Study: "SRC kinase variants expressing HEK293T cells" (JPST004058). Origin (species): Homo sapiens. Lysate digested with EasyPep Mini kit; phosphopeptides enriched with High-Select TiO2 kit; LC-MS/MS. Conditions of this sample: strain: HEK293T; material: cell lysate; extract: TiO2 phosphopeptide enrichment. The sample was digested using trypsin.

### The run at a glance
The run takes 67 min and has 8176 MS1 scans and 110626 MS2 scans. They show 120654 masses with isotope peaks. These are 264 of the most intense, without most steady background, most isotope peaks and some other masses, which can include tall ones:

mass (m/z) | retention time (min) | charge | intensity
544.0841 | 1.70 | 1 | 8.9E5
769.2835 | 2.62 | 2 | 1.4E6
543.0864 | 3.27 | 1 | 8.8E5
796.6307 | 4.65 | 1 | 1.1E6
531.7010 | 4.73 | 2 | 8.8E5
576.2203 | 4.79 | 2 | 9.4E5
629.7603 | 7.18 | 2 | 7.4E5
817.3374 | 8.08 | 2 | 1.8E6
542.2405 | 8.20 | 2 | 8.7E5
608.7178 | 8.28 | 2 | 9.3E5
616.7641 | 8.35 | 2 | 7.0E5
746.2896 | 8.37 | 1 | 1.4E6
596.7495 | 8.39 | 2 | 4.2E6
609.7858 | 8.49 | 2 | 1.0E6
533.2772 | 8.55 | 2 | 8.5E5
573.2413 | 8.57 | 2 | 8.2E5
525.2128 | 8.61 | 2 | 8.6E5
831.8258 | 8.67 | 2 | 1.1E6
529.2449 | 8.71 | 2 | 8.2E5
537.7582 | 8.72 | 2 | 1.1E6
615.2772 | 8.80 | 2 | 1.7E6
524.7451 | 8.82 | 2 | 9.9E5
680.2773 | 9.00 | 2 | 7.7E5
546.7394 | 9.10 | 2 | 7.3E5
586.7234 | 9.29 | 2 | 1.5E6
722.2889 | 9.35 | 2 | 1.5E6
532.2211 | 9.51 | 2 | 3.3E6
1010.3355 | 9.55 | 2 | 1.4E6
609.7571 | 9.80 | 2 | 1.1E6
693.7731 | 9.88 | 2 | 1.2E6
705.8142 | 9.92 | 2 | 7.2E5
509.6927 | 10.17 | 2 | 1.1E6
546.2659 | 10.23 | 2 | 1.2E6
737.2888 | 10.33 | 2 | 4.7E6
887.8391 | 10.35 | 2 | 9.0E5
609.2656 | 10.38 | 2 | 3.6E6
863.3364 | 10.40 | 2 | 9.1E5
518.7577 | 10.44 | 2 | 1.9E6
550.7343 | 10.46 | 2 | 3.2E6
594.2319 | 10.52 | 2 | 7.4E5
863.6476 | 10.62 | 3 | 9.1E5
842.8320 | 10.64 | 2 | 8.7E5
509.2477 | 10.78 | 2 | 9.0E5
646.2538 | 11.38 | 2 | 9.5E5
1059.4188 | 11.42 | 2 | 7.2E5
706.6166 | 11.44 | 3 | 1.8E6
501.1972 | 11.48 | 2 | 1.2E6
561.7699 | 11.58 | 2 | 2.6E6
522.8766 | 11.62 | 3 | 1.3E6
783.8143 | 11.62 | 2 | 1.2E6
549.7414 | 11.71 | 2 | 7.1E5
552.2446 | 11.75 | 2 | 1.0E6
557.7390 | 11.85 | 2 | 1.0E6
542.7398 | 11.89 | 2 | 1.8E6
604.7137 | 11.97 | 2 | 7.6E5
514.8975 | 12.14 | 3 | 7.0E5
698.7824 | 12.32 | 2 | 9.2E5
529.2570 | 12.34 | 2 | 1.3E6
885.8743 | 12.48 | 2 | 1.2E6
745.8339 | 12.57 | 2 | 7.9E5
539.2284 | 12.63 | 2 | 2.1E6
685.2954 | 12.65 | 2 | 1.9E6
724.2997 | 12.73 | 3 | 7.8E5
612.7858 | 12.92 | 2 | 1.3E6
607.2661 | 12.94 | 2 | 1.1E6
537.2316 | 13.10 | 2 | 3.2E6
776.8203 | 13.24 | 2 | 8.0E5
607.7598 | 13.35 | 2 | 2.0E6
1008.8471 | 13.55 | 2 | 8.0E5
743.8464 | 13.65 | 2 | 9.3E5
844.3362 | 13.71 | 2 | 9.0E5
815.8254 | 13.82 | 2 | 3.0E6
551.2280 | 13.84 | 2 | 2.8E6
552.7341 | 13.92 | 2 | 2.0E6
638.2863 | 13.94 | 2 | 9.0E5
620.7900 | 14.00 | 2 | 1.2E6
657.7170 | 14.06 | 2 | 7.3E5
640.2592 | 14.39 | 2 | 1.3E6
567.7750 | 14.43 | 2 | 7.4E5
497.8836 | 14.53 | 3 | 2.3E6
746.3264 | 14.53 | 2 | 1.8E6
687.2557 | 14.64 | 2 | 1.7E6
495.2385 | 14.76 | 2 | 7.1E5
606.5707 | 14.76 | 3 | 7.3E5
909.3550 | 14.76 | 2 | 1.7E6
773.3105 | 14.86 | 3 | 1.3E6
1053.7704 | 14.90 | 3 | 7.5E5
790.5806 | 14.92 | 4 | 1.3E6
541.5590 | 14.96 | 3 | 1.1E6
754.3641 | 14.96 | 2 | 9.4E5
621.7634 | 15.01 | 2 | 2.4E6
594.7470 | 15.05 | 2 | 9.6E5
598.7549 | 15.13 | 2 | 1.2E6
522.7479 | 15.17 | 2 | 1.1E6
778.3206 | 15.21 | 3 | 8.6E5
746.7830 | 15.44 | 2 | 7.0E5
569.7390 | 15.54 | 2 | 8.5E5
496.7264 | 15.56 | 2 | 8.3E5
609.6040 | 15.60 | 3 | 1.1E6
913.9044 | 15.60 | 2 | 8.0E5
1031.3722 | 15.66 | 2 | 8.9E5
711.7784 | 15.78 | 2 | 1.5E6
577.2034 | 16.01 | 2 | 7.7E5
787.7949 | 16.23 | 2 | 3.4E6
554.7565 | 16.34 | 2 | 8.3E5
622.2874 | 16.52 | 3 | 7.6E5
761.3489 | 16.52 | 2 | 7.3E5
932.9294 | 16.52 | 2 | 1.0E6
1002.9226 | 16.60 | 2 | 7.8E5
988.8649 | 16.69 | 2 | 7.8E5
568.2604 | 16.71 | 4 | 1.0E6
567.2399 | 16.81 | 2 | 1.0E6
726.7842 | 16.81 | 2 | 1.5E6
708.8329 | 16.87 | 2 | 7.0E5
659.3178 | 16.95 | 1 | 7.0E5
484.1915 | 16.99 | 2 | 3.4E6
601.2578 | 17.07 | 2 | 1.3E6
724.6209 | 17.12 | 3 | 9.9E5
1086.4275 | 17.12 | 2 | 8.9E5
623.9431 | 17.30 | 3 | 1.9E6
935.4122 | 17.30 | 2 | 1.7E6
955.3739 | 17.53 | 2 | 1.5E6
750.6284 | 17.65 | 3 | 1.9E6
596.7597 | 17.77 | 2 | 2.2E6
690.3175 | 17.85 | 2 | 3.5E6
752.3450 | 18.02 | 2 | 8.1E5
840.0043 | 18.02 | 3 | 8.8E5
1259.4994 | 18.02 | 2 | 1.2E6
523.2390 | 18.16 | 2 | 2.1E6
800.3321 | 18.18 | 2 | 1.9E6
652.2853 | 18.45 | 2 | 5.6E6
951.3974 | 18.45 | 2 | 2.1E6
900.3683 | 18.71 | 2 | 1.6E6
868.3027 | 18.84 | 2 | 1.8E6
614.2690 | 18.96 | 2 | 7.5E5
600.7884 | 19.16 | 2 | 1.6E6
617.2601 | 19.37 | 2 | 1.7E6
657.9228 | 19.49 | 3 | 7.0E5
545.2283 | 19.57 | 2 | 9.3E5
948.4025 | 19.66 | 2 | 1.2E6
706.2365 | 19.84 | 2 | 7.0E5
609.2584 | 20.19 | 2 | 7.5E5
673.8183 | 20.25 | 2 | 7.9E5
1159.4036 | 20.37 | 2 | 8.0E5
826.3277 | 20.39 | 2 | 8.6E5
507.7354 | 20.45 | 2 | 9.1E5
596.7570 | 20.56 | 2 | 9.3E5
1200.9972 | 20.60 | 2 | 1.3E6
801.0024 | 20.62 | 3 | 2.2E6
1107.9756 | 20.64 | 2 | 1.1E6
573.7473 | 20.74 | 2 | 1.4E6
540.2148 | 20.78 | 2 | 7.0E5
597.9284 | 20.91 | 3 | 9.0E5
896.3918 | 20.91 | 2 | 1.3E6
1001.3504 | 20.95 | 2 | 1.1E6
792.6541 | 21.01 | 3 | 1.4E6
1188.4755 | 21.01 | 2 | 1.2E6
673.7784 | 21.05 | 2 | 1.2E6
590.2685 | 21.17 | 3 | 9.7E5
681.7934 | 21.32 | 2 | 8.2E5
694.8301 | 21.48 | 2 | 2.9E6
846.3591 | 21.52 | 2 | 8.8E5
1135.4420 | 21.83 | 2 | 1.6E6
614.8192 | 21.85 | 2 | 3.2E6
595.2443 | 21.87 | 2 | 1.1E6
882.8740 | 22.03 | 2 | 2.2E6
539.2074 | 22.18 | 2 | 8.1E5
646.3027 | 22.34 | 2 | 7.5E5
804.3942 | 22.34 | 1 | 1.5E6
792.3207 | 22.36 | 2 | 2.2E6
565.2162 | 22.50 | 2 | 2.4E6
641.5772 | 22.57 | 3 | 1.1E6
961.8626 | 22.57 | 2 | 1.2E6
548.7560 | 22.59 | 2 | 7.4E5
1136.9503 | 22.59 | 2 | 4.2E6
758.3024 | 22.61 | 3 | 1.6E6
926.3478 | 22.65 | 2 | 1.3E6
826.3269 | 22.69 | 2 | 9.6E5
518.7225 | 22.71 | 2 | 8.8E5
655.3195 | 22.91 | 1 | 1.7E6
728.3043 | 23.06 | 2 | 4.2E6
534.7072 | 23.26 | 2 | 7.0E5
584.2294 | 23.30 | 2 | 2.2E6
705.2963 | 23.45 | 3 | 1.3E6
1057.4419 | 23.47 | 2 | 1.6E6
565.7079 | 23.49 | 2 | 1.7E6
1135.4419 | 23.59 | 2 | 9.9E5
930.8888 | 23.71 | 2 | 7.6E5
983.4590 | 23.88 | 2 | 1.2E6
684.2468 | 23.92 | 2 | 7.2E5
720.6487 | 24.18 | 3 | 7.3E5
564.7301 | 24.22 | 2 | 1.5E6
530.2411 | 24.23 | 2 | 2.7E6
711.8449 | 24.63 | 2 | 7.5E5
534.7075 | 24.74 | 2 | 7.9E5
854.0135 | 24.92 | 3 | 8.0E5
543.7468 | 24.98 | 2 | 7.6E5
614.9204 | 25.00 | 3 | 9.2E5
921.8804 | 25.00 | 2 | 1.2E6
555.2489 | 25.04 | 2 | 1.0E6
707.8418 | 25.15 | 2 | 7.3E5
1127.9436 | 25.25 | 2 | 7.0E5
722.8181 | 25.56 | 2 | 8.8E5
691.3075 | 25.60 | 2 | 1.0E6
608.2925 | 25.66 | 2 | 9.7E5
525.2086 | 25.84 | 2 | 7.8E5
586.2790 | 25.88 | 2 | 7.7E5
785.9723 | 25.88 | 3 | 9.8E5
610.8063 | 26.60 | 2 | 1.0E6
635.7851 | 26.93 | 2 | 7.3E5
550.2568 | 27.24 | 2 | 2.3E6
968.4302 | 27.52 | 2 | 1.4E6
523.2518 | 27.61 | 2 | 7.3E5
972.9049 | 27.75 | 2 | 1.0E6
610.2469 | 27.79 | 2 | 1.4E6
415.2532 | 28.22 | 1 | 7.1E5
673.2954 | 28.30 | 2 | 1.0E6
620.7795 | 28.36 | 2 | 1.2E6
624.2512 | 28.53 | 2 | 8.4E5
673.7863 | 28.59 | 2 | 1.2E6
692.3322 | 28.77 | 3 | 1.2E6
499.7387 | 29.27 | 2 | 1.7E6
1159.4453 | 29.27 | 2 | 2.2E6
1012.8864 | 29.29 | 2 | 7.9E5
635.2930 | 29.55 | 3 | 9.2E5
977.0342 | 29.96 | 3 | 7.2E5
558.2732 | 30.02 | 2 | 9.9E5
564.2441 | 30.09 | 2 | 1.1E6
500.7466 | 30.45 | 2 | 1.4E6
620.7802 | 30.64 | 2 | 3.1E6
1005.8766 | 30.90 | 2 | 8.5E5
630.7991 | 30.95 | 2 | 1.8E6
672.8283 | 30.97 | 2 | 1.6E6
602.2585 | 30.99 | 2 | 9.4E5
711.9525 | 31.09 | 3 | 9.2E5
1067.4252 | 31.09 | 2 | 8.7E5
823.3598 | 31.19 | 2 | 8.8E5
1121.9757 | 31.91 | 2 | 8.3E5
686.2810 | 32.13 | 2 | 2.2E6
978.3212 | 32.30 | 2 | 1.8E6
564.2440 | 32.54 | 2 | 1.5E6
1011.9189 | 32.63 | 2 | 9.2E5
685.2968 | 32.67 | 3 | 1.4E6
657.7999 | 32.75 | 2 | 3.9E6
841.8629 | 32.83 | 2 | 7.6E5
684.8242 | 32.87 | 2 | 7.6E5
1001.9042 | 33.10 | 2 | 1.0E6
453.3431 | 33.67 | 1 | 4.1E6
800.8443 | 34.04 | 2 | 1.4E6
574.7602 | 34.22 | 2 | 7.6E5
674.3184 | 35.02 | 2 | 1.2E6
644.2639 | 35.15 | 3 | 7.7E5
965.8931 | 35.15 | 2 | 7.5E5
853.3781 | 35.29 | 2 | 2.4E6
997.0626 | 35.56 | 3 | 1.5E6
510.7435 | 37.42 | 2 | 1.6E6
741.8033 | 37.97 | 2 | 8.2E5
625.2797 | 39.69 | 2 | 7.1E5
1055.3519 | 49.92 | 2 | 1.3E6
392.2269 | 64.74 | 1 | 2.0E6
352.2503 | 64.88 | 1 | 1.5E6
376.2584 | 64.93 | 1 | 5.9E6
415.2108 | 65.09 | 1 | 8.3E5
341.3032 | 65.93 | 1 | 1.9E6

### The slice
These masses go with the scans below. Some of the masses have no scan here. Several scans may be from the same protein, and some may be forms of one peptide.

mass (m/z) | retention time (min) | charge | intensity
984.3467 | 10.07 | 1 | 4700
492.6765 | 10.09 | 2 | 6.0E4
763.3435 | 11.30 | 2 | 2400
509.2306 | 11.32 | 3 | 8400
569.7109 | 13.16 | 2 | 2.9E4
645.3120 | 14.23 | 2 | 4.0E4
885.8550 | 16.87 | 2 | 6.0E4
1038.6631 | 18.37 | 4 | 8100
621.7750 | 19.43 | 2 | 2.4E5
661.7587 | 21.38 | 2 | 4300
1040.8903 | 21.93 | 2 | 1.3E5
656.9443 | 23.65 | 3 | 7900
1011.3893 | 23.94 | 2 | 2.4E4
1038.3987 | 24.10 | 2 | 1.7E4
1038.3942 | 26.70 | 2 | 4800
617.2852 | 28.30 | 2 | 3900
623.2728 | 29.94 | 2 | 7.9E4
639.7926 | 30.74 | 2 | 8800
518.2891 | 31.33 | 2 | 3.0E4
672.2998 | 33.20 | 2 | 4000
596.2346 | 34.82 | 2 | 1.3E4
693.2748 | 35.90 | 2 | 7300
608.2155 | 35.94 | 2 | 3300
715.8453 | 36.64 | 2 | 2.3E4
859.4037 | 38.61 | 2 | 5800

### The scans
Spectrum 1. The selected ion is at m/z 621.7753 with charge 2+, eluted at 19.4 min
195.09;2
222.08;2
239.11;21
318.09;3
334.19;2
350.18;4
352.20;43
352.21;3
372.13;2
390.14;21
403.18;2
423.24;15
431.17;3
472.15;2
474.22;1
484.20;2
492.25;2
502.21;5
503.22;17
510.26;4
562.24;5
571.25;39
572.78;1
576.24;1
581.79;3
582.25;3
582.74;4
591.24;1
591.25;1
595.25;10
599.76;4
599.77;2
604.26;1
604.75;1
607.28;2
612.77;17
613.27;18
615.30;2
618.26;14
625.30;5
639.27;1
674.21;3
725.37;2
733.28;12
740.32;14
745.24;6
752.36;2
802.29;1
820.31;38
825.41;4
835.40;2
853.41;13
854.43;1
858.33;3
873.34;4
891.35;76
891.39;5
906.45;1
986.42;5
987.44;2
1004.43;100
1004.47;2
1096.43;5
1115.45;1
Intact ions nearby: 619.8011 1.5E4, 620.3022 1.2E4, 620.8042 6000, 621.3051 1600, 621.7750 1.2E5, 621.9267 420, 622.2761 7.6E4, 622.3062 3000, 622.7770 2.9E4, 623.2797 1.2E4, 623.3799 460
Peak labels:
mz,ion
390.14,y2
503.22,y3
618.26,y4
733.28,y5
820.31,y6
891.35,y7
1004.43,y8
571.25,y9^2
239.11,b2
352.20,b3
423.24,b4
510.26,b5
625.30,b6
740.32,b7
853.41,b8
1096.43,b9
372.13,y2-H2O
802.29,y6-H2O
873.34,y7-H2O
986.42,y8-H2O
562.24,y9-H2O^2
334.19,b3-H2O
492.25,b5-H2O
607.28,b6-H2O
835.40,b8-H2O
825.41,a8
572.78,prec-H3PO4^2
612.77,prec-H2O^2
318.09,int(SDD)
431.17,int(SDDL)
472.15,int(DLY[Phospho])
613.27,prec-H2O^2 M+1
ID: THLASDDLY[Phospho]K
Confidence: firm
Source protein: Ribosome production factor 2 homolog (RPF2, Q9H7B2)

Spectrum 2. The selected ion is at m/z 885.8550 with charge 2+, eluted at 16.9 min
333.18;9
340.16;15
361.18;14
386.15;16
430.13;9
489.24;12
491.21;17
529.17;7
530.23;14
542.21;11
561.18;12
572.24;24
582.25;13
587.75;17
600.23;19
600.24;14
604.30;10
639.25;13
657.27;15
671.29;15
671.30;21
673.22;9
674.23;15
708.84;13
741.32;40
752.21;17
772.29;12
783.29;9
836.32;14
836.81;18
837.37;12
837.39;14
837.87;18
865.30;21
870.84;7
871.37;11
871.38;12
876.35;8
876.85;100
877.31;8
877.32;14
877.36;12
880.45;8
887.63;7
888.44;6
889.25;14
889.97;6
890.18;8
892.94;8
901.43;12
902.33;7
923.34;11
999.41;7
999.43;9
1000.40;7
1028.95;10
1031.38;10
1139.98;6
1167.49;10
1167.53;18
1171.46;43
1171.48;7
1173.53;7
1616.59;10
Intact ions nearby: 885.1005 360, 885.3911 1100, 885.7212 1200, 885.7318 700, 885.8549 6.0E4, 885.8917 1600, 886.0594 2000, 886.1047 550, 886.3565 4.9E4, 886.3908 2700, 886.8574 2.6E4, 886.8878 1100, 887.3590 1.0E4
Peak labels:
mz,ion
361.18,y3
489.24,y4
741.32,y6
999.41,y8
1171.46,y10
671.29,y12^2
836.32,y14^2
600.24,b5
657.27,b6
772.29,b7
491.21,y8-H2O^2
639.25,b6-H2O
876.85,prec-H2O^2
836.81,y14^2 M+1
ID: VSY[Phospho]GIGDEEHDQEGR
Confidence: good
Source protein: DNA repair nuclease/redox regulator APEX1 (APEX1, P27695)

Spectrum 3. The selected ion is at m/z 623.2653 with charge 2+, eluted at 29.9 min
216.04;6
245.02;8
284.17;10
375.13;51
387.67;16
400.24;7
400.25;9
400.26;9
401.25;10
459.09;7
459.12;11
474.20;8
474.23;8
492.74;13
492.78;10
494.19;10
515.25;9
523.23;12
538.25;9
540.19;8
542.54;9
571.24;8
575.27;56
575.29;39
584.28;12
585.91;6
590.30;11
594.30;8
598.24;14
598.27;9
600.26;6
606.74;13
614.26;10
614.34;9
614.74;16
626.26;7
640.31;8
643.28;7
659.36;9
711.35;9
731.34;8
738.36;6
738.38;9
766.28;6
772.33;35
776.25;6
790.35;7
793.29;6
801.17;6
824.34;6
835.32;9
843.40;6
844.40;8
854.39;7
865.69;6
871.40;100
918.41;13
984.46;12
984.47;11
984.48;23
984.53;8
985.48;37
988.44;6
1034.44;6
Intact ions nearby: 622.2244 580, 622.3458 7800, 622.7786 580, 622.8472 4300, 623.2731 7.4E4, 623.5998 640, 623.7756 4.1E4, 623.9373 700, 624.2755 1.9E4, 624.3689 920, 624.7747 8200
Peak labels:
mz,ion
375.13,y2
474.20,y3
400.26,b4
643.28,b5
772.33,b6
871.40,b7
984.48,b8
492.74,b8^2
626.26,b5-NH3
843.40,a7
614.26,prec-H2O^2
216.04,Imm-Y(ph)
ID: KATVY[Phospho]EVIY[Phospho]
Confidence: firm
Source protein: Transducin-like enhancer protein 3 (TLE3, Q04726) (or a close relative)

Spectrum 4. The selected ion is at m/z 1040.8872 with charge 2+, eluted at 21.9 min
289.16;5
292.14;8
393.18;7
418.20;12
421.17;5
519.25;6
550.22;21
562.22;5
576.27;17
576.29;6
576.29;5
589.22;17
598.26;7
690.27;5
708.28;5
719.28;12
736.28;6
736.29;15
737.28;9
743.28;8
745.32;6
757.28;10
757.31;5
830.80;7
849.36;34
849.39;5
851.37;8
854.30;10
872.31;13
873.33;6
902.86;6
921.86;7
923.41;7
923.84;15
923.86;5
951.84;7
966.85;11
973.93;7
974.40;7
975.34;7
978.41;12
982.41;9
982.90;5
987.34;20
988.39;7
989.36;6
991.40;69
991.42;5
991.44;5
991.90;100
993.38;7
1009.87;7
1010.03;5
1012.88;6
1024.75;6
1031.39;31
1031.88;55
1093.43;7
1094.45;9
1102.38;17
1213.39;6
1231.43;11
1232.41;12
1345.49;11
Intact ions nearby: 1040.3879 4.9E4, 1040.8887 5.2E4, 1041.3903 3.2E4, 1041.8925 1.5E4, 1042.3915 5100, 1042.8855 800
Peak labels:
mz,ion
289.16,y2
418.20,y3
519.25,y4
576.27,y5
743.28,y6
872.31,y7
987.34,y8
1102.38,y9
1231.43,y10
737.28,y12^2
966.85,y17^2
421.17,b4
550.22,b5
736.28,b7
849.36,b8
978.41,b9
1093.43,b10
854.30,y7-H2O
1213.39,y10-H2O
757.28,y13-NH3^2
589.22,b6-H2O
393.18,a4
708.28,a7
991.40,prec-H3PO4^2
1031.39,prec-H2O^2
1031.88,prec-NH3^2
991.90,prec-H3PO4^2 M+1
ID: FSGEEGEIEDDES[Phospho]GTENR isolated at M+1
Confidence: good
Source protein: Thyroid hormone receptor-associated protein 3 (THRAP3, Q9Y2W1)

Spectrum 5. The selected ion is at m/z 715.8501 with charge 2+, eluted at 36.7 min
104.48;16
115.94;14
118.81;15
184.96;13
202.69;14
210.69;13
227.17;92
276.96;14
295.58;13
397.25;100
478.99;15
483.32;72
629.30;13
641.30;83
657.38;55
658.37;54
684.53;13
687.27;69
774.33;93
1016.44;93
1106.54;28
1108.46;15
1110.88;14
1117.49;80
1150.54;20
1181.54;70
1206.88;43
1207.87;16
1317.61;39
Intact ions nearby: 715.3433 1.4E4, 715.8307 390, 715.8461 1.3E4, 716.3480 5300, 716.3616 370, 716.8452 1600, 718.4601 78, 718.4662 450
Peak labels:
mz,ion
774.33,y5
1016.44,y7
1117.49,y8
1317.61,y10
657.38,b6
397.25,b4-H2O
ID: LISTLENLY[Phospho]ER
Confidence: good
Source protein: RecQ-like DNA helicase BLM (BLM, P54132)

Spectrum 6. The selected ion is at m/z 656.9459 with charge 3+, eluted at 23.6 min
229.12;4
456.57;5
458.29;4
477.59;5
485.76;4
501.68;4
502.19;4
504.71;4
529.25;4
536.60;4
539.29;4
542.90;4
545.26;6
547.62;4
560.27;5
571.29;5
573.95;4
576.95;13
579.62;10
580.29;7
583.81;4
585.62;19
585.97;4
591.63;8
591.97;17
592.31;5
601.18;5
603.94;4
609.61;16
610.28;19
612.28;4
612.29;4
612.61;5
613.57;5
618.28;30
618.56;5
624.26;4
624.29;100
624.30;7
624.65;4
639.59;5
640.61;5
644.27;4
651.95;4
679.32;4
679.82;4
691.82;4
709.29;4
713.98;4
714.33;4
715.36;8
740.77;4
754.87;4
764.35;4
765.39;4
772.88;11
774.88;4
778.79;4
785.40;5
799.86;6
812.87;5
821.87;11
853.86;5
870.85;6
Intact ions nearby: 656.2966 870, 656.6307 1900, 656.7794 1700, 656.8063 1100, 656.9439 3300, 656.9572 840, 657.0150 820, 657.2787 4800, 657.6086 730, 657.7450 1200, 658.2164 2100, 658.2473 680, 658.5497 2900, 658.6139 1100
Peak labels:
mz,ion
502.19,y4
714.33,y6
679.32,y11^2
870.85,y14^2
229.12,b2
764.35,y13-H3PO4^2
821.87,y14-H3PO4^2
624.29,prec-H3PO4^3
ID: DLDTS[Phospho]DRKEDVLS[Phospho]TSK
Confidence: speculative
Could also be: DLDTS[Phospho]DRKEDVLSTS[Phospho]K (speculative); DLDT[Phospho]SDRKEDVLS[Phospho]TSK (speculative); DLDT[Phospho]SDRKEDVLSTS[Phospho]K (speculative)
These differ only in where the modification sits.
Source protein: RecQ-like DNA helicase BLM (BLM, P54132), if the peptide is right

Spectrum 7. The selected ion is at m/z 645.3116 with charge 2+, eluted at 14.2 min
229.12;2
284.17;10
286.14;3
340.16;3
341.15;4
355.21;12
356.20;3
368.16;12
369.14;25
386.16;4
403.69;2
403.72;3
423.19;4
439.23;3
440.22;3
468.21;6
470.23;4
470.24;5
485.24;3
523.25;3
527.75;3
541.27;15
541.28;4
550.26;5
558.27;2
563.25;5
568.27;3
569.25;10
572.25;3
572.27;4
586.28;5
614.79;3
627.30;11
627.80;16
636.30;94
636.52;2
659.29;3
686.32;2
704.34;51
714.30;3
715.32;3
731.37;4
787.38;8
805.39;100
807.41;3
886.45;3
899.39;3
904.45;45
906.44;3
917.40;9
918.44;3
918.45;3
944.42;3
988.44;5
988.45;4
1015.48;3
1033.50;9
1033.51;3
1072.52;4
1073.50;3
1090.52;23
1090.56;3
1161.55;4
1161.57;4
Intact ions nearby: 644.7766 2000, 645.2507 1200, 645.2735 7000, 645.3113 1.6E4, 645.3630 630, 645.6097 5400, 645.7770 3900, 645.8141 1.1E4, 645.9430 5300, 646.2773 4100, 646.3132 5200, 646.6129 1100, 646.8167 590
Peak labels:
mz,ion
284.17,y2
355.21,y3
470.23,y4
541.27,y5
704.34,y6
805.39,y7
904.45,y8
1033.50,y9
1090.52,y10
1161.55,y11
386.16,b4
485.24,b5
586.28,b6
572.25,b11^2
686.32,y6-H2O
787.38,y7-H2O
886.45,y8-H2O
1015.48,y9-H2O
1072.52,y10-H2O
1073.50,y10-NH3
572.27,y11-H2O^2
368.16,b4-H2O
369.14,b4-NH3
468.21,b5-NH3
568.27,b6-H2O
569.25,b6-NH3
917.40,b9-H2O
988.44,b10-H2O
563.25,b11-H2O^2
636.30,prec-H2O^2
229.12,int(EV)
ID: QAGEVTYADAHK
Confidence: firm
Source protein: Serine/arginine-rich splicing factor 6 (SRSF6, Q13247) (or a close relative)

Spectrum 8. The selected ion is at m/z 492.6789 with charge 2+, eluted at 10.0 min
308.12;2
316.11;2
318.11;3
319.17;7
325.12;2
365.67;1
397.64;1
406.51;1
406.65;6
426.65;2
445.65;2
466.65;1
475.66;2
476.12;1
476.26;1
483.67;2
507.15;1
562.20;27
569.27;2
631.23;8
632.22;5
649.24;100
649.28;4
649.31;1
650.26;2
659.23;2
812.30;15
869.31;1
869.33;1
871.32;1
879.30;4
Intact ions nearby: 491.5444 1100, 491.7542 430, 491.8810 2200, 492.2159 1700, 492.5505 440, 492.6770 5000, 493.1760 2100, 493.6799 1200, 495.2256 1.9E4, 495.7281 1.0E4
Peak labels:
mz,ion
319.17,y3
562.20,y4
649.24,y5
325.12,y5^2
812.30,y6
406.65,y6^2
869.31,y7
631.23,y5-H2O
632.22,y5-NH3
316.11,y5-H2O^2
397.64,y6-H2O^2
426.65,y7-NH3^2
318.11,b3-H2O
308.12,a3
483.67,prec-H2O^2
ID: DGYSY[Phospho]GSR
Confidence: good
Source protein: Serine/arginine-rich splicing factor 6 (SRSF6, Q13247)

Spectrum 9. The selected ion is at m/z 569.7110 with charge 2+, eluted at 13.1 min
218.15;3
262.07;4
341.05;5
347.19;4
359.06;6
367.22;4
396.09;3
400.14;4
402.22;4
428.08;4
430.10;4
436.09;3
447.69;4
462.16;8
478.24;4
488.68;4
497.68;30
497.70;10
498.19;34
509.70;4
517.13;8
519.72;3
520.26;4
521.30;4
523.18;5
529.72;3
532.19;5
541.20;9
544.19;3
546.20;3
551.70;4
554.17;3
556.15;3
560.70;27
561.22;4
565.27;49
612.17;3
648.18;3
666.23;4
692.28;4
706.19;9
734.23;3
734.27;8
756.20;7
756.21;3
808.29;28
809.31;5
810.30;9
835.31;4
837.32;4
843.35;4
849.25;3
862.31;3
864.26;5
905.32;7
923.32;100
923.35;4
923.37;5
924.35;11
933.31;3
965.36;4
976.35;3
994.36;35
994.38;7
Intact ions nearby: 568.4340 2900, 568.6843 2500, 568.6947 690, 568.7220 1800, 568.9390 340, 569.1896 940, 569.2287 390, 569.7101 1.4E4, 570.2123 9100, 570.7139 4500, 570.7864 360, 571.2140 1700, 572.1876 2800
Peak labels:
mz,ion
218.15,y2
347.19,y3
478.24,y4
565.27,y5
808.29,y6
923.32,y7
462.16,y7^2
994.36,y8
497.68,y8^2
541.20,y9^2
905.32,y7-H2O
976.35,y8-H2O
488.68,y8-H2O^2
532.19,y9-H2O^2
556.15,b5-H2O
560.70,prec-H2O^2
359.06,int(DY[Phospho])
430.10,int(ADY[Phospho])
517.13,int(SADY[Phospho])
498.19,y8^2 M+1
ID: GSADY[Phospho]SMEAK
Confidence: firm
Source protein: Transducin-like enhancer protein 3 (TLE3, Q04726)

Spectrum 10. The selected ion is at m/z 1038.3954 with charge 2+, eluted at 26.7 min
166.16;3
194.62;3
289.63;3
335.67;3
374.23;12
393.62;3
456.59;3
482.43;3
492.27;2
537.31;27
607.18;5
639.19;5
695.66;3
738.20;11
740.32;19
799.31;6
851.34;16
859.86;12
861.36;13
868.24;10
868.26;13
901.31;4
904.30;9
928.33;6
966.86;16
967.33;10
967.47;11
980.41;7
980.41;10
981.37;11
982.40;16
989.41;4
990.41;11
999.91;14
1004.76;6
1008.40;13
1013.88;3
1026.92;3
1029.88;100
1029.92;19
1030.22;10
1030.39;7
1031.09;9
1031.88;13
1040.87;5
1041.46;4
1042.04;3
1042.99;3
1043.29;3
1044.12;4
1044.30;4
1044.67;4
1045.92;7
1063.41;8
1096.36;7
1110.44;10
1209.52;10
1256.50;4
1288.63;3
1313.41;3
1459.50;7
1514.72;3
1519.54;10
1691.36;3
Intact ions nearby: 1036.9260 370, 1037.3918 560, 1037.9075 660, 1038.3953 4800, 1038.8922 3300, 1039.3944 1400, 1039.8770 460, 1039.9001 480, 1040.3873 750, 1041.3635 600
Peak labels:
mz,ion
374.23,y3
537.31,y4
980.41,y7
859.86,y14^2
981.37,y15^2
639.19,b5
868.26,b7
967.33,b8
1096.36,b9
851.34,y14-NH3^2
989.41,prec-H3PO4^2
1029.88,prec-NH3^2
607.18,int(AY[Phospho]EY)
ID: NY[Phospho]HSGNDVEAY[Phospho]EYLNK
Confidence: fair
Could also be: NY[Phospho]HSGNDVEAYEY[Phospho]LNK (speculative)
These differ only in where the modification sits.
Source protein: NEDD8 ultimate buster 1 (NUB1, Q9Y5A7)

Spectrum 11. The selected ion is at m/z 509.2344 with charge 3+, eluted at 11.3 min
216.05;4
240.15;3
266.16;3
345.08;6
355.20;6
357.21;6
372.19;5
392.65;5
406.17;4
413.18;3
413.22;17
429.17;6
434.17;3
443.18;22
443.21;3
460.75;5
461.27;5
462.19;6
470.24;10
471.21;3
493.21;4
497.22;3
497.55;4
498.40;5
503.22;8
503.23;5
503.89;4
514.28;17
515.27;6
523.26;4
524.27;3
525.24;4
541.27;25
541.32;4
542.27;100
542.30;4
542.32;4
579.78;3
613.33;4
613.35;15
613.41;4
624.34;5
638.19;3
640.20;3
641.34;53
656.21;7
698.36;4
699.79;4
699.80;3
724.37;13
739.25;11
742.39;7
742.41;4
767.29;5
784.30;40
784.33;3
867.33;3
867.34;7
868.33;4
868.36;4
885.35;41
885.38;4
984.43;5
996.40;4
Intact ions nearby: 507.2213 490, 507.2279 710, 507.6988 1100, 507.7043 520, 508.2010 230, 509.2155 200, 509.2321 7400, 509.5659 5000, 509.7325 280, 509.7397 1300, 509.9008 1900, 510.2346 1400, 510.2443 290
Against scan 7, the neutral mass is about 236.07 Da heavier. The peaks in common include that scan's y3, y4 and y5.
Peak labels:
mz,ion
355.20,y3
470.24,y4
541.27,y5
784.30,y6
392.65,y6^2
885.35,y7
443.18,y7^2
984.43,y8
413.22,b4
542.27,b5
641.34,b6
742.39,b7
493.21,b8^2
523.26,y5-H2O
867.34,y7-H2O
868.33,y7-NH3
434.17,y7-H2O^2
525.24,b5-NH3
724.37,b7-H2O
514.28,a5
503.22,prec-H2O^3
345.08,int(TY[Phospho])
ID: RQAGEVTY[Phospho]ADAHK
Confidence: firm
Source protein: Serine/arginine-rich splicing factor 6 (SRSF6, Q13247) (or a close relative)

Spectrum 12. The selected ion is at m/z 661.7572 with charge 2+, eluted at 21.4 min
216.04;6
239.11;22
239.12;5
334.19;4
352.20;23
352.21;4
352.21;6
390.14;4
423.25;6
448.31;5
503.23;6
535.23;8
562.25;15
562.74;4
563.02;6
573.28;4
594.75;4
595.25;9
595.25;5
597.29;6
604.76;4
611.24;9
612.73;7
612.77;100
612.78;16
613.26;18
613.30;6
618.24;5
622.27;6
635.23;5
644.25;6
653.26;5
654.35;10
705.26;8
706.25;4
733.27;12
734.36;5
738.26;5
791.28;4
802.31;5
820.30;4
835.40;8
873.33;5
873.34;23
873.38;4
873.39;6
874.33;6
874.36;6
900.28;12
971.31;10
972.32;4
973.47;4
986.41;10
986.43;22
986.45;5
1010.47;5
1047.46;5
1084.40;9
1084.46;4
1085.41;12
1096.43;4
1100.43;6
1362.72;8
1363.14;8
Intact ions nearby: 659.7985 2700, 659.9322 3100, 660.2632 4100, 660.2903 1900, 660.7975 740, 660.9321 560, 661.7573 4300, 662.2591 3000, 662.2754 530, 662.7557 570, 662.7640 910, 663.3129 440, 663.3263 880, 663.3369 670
Against scan 1, the neutral mass is about 79.96 Da heavier. Shared peaks include scan 1's b2, b3, y2, y3, y4 and y5. Shifted by that mass: that scan's b6 to 705.26, b7 to 820.30, y6 to 900.28, y7 to 971.31, y8 to 1084.40.
Peak labels:
mz,ion
390.14,y2
503.23,y3
618.24,y4
733.27,y5
900.28,y6
971.31,y7
1084.40,y8
611.24,y9^2
239.11,b2
352.20,b3
705.26,b6
820.30,b7
802.31,y6-H3PO4
873.34,y7-H3PO4
986.43,y8-H3PO4
562.25,y9-H3PO4^2
334.19,b3-H2O
835.40,b8-H3PO4
612.77,prec-H3PO4^2
1085.41,y8 M+1
ID: THLAS[Phospho]DDLY[Phospho]K
Confidence: firm
Source protein: Ribosome production factor 2 homolog (RPF2, Q9H7B2)

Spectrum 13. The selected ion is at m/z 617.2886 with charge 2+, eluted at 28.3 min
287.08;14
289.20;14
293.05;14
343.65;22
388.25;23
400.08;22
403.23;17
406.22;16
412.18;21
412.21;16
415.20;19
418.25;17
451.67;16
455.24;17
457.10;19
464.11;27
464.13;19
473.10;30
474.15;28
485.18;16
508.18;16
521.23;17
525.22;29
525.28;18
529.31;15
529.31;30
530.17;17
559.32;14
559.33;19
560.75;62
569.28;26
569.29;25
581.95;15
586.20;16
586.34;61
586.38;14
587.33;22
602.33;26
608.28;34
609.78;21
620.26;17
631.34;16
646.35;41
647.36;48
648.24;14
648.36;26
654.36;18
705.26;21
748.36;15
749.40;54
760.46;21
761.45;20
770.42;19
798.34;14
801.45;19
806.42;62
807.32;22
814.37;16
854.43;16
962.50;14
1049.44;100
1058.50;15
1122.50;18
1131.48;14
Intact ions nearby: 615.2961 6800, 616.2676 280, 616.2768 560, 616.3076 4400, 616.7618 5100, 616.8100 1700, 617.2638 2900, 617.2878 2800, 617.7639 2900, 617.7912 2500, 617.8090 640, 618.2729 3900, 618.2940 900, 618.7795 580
Peak labels:
mz,ion
529.31,y5
586.34,y6
749.40,y7
806.42,y8
1049.44,y9
525.22,y9^2
560.75,y10^2
485.18,b4
648.24,b5
705.26,b6
608.28,prec-H2O^2
ID: LAY[Phospho]GYGPGSLR
Confidence: firm
Source protein: Molybdenum cofactor sulfurase (MOCOS, Q96EN8)

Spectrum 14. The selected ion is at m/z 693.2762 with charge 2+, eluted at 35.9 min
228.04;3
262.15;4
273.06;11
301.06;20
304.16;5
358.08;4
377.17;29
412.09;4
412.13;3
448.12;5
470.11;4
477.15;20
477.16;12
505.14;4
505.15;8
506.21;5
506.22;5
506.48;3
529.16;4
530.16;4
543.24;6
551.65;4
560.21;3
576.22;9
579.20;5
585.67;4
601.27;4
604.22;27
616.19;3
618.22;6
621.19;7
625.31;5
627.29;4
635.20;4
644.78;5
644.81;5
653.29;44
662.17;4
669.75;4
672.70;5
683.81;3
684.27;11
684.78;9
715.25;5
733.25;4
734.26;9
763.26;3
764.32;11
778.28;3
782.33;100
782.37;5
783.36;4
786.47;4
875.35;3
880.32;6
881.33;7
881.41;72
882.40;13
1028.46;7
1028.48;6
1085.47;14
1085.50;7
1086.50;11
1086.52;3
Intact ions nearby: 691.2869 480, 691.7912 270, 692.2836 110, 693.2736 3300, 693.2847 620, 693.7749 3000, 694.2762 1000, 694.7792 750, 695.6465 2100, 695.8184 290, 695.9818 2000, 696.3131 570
Peak labels:
mz,ion
262.15,y2
377.17,y3
506.22,y4
653.29,y5
782.33,y6
881.41,y7
1028.48,y8
1085.50,y9
543.24,y9^2
301.06,b2
358.08,b3
505.15,b4
604.22,b5
733.25,b6
880.32,b7
764.32,y6-H2O
715.25,b6-H2O
273.06,a2
477.15,a4
576.22,a5
684.27,prec-H2O^2
448.12,int(Y[Phospho]GF)
881.33,b7 M+1
ID: GY[Phospho]GFVEFEDSR
Confidence: firm
Source protein: Serine/arginine-rich splicing factor 6 (SRSF6, Q13247)

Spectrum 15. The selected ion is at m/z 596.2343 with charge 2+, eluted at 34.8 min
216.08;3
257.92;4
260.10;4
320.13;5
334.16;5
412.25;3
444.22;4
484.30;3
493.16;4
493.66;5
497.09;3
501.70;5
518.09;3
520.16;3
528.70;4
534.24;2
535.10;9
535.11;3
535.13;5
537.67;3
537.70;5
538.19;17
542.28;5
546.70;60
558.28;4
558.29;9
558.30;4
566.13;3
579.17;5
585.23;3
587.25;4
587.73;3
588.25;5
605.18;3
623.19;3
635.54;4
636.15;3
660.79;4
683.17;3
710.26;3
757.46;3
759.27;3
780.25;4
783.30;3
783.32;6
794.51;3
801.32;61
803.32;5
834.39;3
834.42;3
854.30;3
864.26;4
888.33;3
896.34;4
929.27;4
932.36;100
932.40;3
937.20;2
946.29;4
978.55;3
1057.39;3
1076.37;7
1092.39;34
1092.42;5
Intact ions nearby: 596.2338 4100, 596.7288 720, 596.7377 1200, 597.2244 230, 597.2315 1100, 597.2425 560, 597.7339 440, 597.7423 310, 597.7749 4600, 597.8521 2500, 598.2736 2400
Peak labels:
mz,ion
558.29,y4
801.32,y5
932.36,y6
1092.39,y7
546.70,y7^2
260.10,b2
783.32,y5-H2O
537.70,y7-H2O^2
538.19,y7-NH3^2
587.73,prec-NH3^2
535.10,int(C[Carbamidomethyl]MY[Phospho])
623.19,int(MY[Phospho]FT)
ID: VC[Carbamidomethyl]MY[Phospho]FTYK
Confidence: good
Source protein: Elongin-C (ELOC, Q15369)

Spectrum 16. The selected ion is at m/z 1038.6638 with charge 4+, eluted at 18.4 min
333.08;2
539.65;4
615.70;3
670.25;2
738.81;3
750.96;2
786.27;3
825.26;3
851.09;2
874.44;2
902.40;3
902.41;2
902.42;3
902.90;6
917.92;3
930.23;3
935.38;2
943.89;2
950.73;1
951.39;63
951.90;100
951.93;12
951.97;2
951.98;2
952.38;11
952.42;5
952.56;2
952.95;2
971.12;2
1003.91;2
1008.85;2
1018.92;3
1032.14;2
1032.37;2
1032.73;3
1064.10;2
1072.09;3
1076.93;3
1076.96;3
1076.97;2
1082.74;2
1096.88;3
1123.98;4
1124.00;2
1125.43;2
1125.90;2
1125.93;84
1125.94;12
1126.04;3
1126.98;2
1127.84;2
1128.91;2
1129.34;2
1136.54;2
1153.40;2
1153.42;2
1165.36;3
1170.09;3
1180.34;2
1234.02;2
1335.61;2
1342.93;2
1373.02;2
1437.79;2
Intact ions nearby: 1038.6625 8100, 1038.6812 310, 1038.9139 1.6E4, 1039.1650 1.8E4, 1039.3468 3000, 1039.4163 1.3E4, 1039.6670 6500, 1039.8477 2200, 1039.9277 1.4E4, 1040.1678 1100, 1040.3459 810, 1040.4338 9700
Peak labels: -
ID: no confident match

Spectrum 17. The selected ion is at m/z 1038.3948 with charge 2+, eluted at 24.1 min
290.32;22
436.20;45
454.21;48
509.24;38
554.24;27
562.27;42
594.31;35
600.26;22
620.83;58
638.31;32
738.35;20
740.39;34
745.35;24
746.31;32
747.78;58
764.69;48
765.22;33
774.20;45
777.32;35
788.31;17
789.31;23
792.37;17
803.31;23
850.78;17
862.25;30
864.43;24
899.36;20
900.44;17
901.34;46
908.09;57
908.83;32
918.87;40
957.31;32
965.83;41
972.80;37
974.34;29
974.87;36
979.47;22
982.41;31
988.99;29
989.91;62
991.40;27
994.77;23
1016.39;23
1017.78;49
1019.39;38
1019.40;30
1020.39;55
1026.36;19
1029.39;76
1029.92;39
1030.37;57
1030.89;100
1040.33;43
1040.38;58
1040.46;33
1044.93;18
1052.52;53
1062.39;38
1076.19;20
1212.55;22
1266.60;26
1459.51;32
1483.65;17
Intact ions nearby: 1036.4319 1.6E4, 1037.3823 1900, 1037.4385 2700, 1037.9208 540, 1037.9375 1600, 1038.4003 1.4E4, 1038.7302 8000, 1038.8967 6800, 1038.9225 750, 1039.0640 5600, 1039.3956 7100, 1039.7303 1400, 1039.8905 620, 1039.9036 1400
Peak labels:
mz,ion
746.31,y5
788.31,b7
1016.39,b9
1459.51,b12
1029.39,prec-H2O^2
ID: NYHSGNDVEAY[Phospho]EY[Phospho]LNK
Confidence: tentative
Could also be: NY[Phospho]HS[Phospho]GNDVEAYEYLNK (speculative); NYHS[Phospho]GNDVEAYEY[Phospho]LNK (speculative)
These differ only in where the modification sits.
Source protein: NEDD8 ultimate buster 1 (NUB1, Q9Y5A7)

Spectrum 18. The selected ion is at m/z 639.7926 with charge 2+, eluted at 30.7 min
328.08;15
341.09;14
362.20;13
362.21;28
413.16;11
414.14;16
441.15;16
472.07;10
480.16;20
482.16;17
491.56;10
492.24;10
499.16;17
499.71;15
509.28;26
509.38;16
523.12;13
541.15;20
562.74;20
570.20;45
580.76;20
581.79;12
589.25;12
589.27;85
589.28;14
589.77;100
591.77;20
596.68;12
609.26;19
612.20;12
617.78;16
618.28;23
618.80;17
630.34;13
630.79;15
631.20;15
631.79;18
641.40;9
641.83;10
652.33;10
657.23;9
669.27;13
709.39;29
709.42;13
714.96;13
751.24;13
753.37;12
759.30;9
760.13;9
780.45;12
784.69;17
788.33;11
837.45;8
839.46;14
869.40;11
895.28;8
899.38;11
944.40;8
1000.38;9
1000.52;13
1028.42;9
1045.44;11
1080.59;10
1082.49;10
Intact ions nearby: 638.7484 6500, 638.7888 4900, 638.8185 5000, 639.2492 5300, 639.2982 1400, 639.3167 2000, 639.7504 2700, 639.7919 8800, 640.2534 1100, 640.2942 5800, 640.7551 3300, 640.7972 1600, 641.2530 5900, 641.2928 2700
Peak labels:
mz,ion
362.21,y3
509.28,y4
709.39,y6
837.45,y8
589.27,y10^2
499.16,b4
570.20,b5
657.23,b6
1045.44,b9
492.24,y4-NH3
580.76,y10-NH3^2
899.38,b8-H2O
1028.42,b9-NH3
414.14,a3
630.79,prec-H2O^2
589.77,y10^2 M+1
ID: TPY[Phospho]GASIFQSK
Confidence: fair
Could also be: T[Phospho]PYGASIFQSK (speculative)
These differ only in where the modification sits.
Source protein: Transducin-like enhancer protein 3 (TLE3, Q04726) (or a close relative)

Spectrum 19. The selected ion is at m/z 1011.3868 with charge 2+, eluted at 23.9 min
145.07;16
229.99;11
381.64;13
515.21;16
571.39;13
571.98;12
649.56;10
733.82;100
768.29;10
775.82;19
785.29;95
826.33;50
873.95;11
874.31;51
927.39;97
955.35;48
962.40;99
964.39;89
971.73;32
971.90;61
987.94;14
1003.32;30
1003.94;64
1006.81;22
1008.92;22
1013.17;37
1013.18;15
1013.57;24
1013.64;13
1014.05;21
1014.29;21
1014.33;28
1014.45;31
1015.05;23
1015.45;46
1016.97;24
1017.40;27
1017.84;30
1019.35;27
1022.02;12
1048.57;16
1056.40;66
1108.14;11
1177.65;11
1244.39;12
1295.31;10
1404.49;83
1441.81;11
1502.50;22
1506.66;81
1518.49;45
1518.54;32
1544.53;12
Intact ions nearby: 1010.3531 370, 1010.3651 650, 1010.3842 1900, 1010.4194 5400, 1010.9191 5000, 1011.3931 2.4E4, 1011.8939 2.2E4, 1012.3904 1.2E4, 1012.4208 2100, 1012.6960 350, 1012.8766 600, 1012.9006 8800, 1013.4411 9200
Peak labels:
mz,ion
826.33,b6
955.35,b7
1404.49,b10
1518.49,b11
962.40,prec-H3PO4^2
ID: [Gln->pyro-Glu]-QY[Phospho]SDRLEC[Carbamidomethyl]C[Carbamidomethyl]ENEVEK
Confidence: good
Source protein: NEDD8 ultimate buster 1 (NUB1, Q9Y5A7)

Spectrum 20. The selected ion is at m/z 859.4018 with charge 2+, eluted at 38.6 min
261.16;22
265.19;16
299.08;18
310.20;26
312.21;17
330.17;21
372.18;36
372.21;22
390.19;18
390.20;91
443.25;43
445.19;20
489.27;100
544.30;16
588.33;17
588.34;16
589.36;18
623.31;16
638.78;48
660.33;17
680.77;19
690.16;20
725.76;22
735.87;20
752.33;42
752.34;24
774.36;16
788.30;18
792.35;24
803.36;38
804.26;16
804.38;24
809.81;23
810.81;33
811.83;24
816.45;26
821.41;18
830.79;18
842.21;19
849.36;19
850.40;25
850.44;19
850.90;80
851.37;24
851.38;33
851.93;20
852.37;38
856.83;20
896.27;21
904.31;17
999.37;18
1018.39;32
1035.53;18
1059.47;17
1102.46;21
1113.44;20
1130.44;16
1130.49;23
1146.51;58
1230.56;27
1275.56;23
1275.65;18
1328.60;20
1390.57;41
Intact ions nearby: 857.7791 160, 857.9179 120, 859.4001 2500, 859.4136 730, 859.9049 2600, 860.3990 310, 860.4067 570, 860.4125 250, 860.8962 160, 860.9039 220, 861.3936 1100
Peak labels:
mz,ion
261.16,y2
390.20,y3
489.27,y4
588.34,y5
816.45,y7
1059.47,y8
1146.51,y9
1275.56,y10
1390.57,y11
752.33,y12^2
443.25,b4
1130.49,b9
1328.60,b11
372.18,y3-H2O
999.37,b8-H2O
850.40,prec-H2O^2
850.90,prec-NH3^2
330.17,int(TLD)
ID: LTLDESY[Phospho]DLVVENK
Confidence: firm
Source protein: SEC23-interacting protein (SEC23IP, Q9Y6Y8)

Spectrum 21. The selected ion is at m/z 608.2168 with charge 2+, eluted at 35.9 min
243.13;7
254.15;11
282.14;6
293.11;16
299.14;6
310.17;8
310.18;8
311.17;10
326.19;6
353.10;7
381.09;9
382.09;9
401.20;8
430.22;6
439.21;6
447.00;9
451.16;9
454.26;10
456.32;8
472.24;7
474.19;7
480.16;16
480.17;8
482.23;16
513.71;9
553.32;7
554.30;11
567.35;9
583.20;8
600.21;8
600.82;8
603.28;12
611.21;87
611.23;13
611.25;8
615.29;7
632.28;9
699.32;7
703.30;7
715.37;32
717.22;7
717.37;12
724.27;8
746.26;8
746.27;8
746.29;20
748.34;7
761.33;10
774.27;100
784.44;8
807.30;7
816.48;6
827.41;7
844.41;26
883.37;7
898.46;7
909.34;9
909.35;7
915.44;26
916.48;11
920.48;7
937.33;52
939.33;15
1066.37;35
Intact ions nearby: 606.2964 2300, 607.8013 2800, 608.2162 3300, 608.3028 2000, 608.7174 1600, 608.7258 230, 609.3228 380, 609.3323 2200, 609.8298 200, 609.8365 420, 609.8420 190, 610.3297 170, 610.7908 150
Peak labels:
mz,ion
381.09,b2
480.16,b3
611.21,b4
774.27,b5
937.33,b6
1066.37,b7
353.10,a2
583.20,a4
746.27,a5
909.34,a6
ID: HY[Phospho]VMYYEM
Confidence: firm
Source protein: Transducin-like enhancer protein 3 (TLE3, Q04726) (or a close relative)

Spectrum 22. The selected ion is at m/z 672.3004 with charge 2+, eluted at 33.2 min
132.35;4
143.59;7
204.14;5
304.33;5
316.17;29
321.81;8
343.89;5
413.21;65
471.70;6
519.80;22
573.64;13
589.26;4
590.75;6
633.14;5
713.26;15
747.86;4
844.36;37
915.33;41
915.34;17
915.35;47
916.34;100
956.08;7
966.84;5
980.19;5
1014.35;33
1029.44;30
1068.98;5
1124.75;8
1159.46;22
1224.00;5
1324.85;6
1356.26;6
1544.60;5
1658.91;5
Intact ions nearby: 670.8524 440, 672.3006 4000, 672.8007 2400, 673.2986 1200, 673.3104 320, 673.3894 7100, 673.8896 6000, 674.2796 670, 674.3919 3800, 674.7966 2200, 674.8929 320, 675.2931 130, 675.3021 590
Peak labels:
mz,ion
413.21,y3
713.26,y5
915.34,y7
1159.46,y9
316.17,b3
ID: ALMLAMGY[Phospho]HEK
Confidence: firm
Source protein: NEDD8 ultimate buster 1 (NUB1, Q9Y5A7)

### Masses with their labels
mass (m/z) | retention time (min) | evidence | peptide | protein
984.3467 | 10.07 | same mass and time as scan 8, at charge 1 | DGYSY[Phospho]GSR | SRSF6
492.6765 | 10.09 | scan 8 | DGYSY[Phospho]GSR | SRSF6
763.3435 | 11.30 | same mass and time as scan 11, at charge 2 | RQAGEVTY[Phospho]ADAHK | SRSF6 (or a close relative)
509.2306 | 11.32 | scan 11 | RQAGEVTY[Phospho]ADAHK | SRSF6 (or a close relative)
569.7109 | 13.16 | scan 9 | GSADY[Phospho]SMEAK | TLE3
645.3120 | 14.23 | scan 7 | QAGEVTYADAHK | SRSF6 (or a close relative)
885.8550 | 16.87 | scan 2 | VSY[Phospho]GIGDEEHDQEGR | APEX1
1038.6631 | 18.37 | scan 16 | unknown | -
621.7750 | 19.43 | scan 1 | THLASDDLY[Phospho]K | RPF2
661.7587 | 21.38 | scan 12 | THLAS[Phospho]DDLY[Phospho]K | RPF2
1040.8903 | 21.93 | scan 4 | FSGEEGEIEDDES[Phospho]GTENR isolated at M+1 | THRAP3
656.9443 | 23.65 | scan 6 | DLDTS[Phospho]DRKEDVLS[Phospho]TSK (only a guess) | BLM, if the peptide is right
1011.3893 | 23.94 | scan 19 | [Gln->pyro-Glu]-QY[Phospho]SDRLEC[Carbamidomethyl]C[Carbamidomethyl]ENEVEK | NUB1
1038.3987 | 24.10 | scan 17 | NYHSGNDVEAY[Phospho]EY[Phospho]LNK (site uncertain) | NUB1
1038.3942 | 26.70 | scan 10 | NY[Phospho]HSGNDVEAY[Phospho]EYLNK (site uncertain) | NUB1
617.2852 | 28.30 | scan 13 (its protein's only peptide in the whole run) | LAY[Phospho]GYGPGSLR | MOCOS (rests on one peptide)
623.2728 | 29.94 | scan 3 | KATVY[Phospho]EVIY[Phospho] | TLE3 (or a close relative)
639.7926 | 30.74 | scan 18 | TPY[Phospho]GASIFQSK (site uncertain) | TLE3 (or a close relative)
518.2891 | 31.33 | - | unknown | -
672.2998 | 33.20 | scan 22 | ALMLAMGY[Phospho]HEK | NUB1
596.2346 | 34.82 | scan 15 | VC[Carbamidomethyl]MY[Phospho]FTYK | ELOC
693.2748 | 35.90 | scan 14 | GY[Phospho]GFVEFEDSR | SRSF6
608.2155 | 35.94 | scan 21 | HY[Phospho]VMYYEM | TLE3 (or a close relative)
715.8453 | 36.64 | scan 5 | LISTLENLY[Phospho]ER | BLM
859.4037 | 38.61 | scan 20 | LTLDESY[Phospho]DLVVENK | SEC23IP

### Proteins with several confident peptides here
- Scans 3, 9, 18 and 21: 4 peptides of Transducin-like enhancer protein 3 (TLE3, Q04726). These scans cover residues 60-67, 216-225, 729-739 and 764-772 of its 772 residues. 3 of the peptides could also come from a close relative.
- Scans 7, 8, 11 and 14: 4 peptides of Serine/arginine-rich splicing factor 6 (SRSF6, Q13247). These scans cover residues 36-46, 78-85 and 131-143 of its 344 residues. 2 of the peptides could also come from a close relative.
- Scans 10, 17, 19 and 22: 3 peptides of NEDD8 ultimate buster 1 (NUB1, Q9Y5A7). These scans cover residues 44-58, 232-242 and 350-365 of its 615 residues.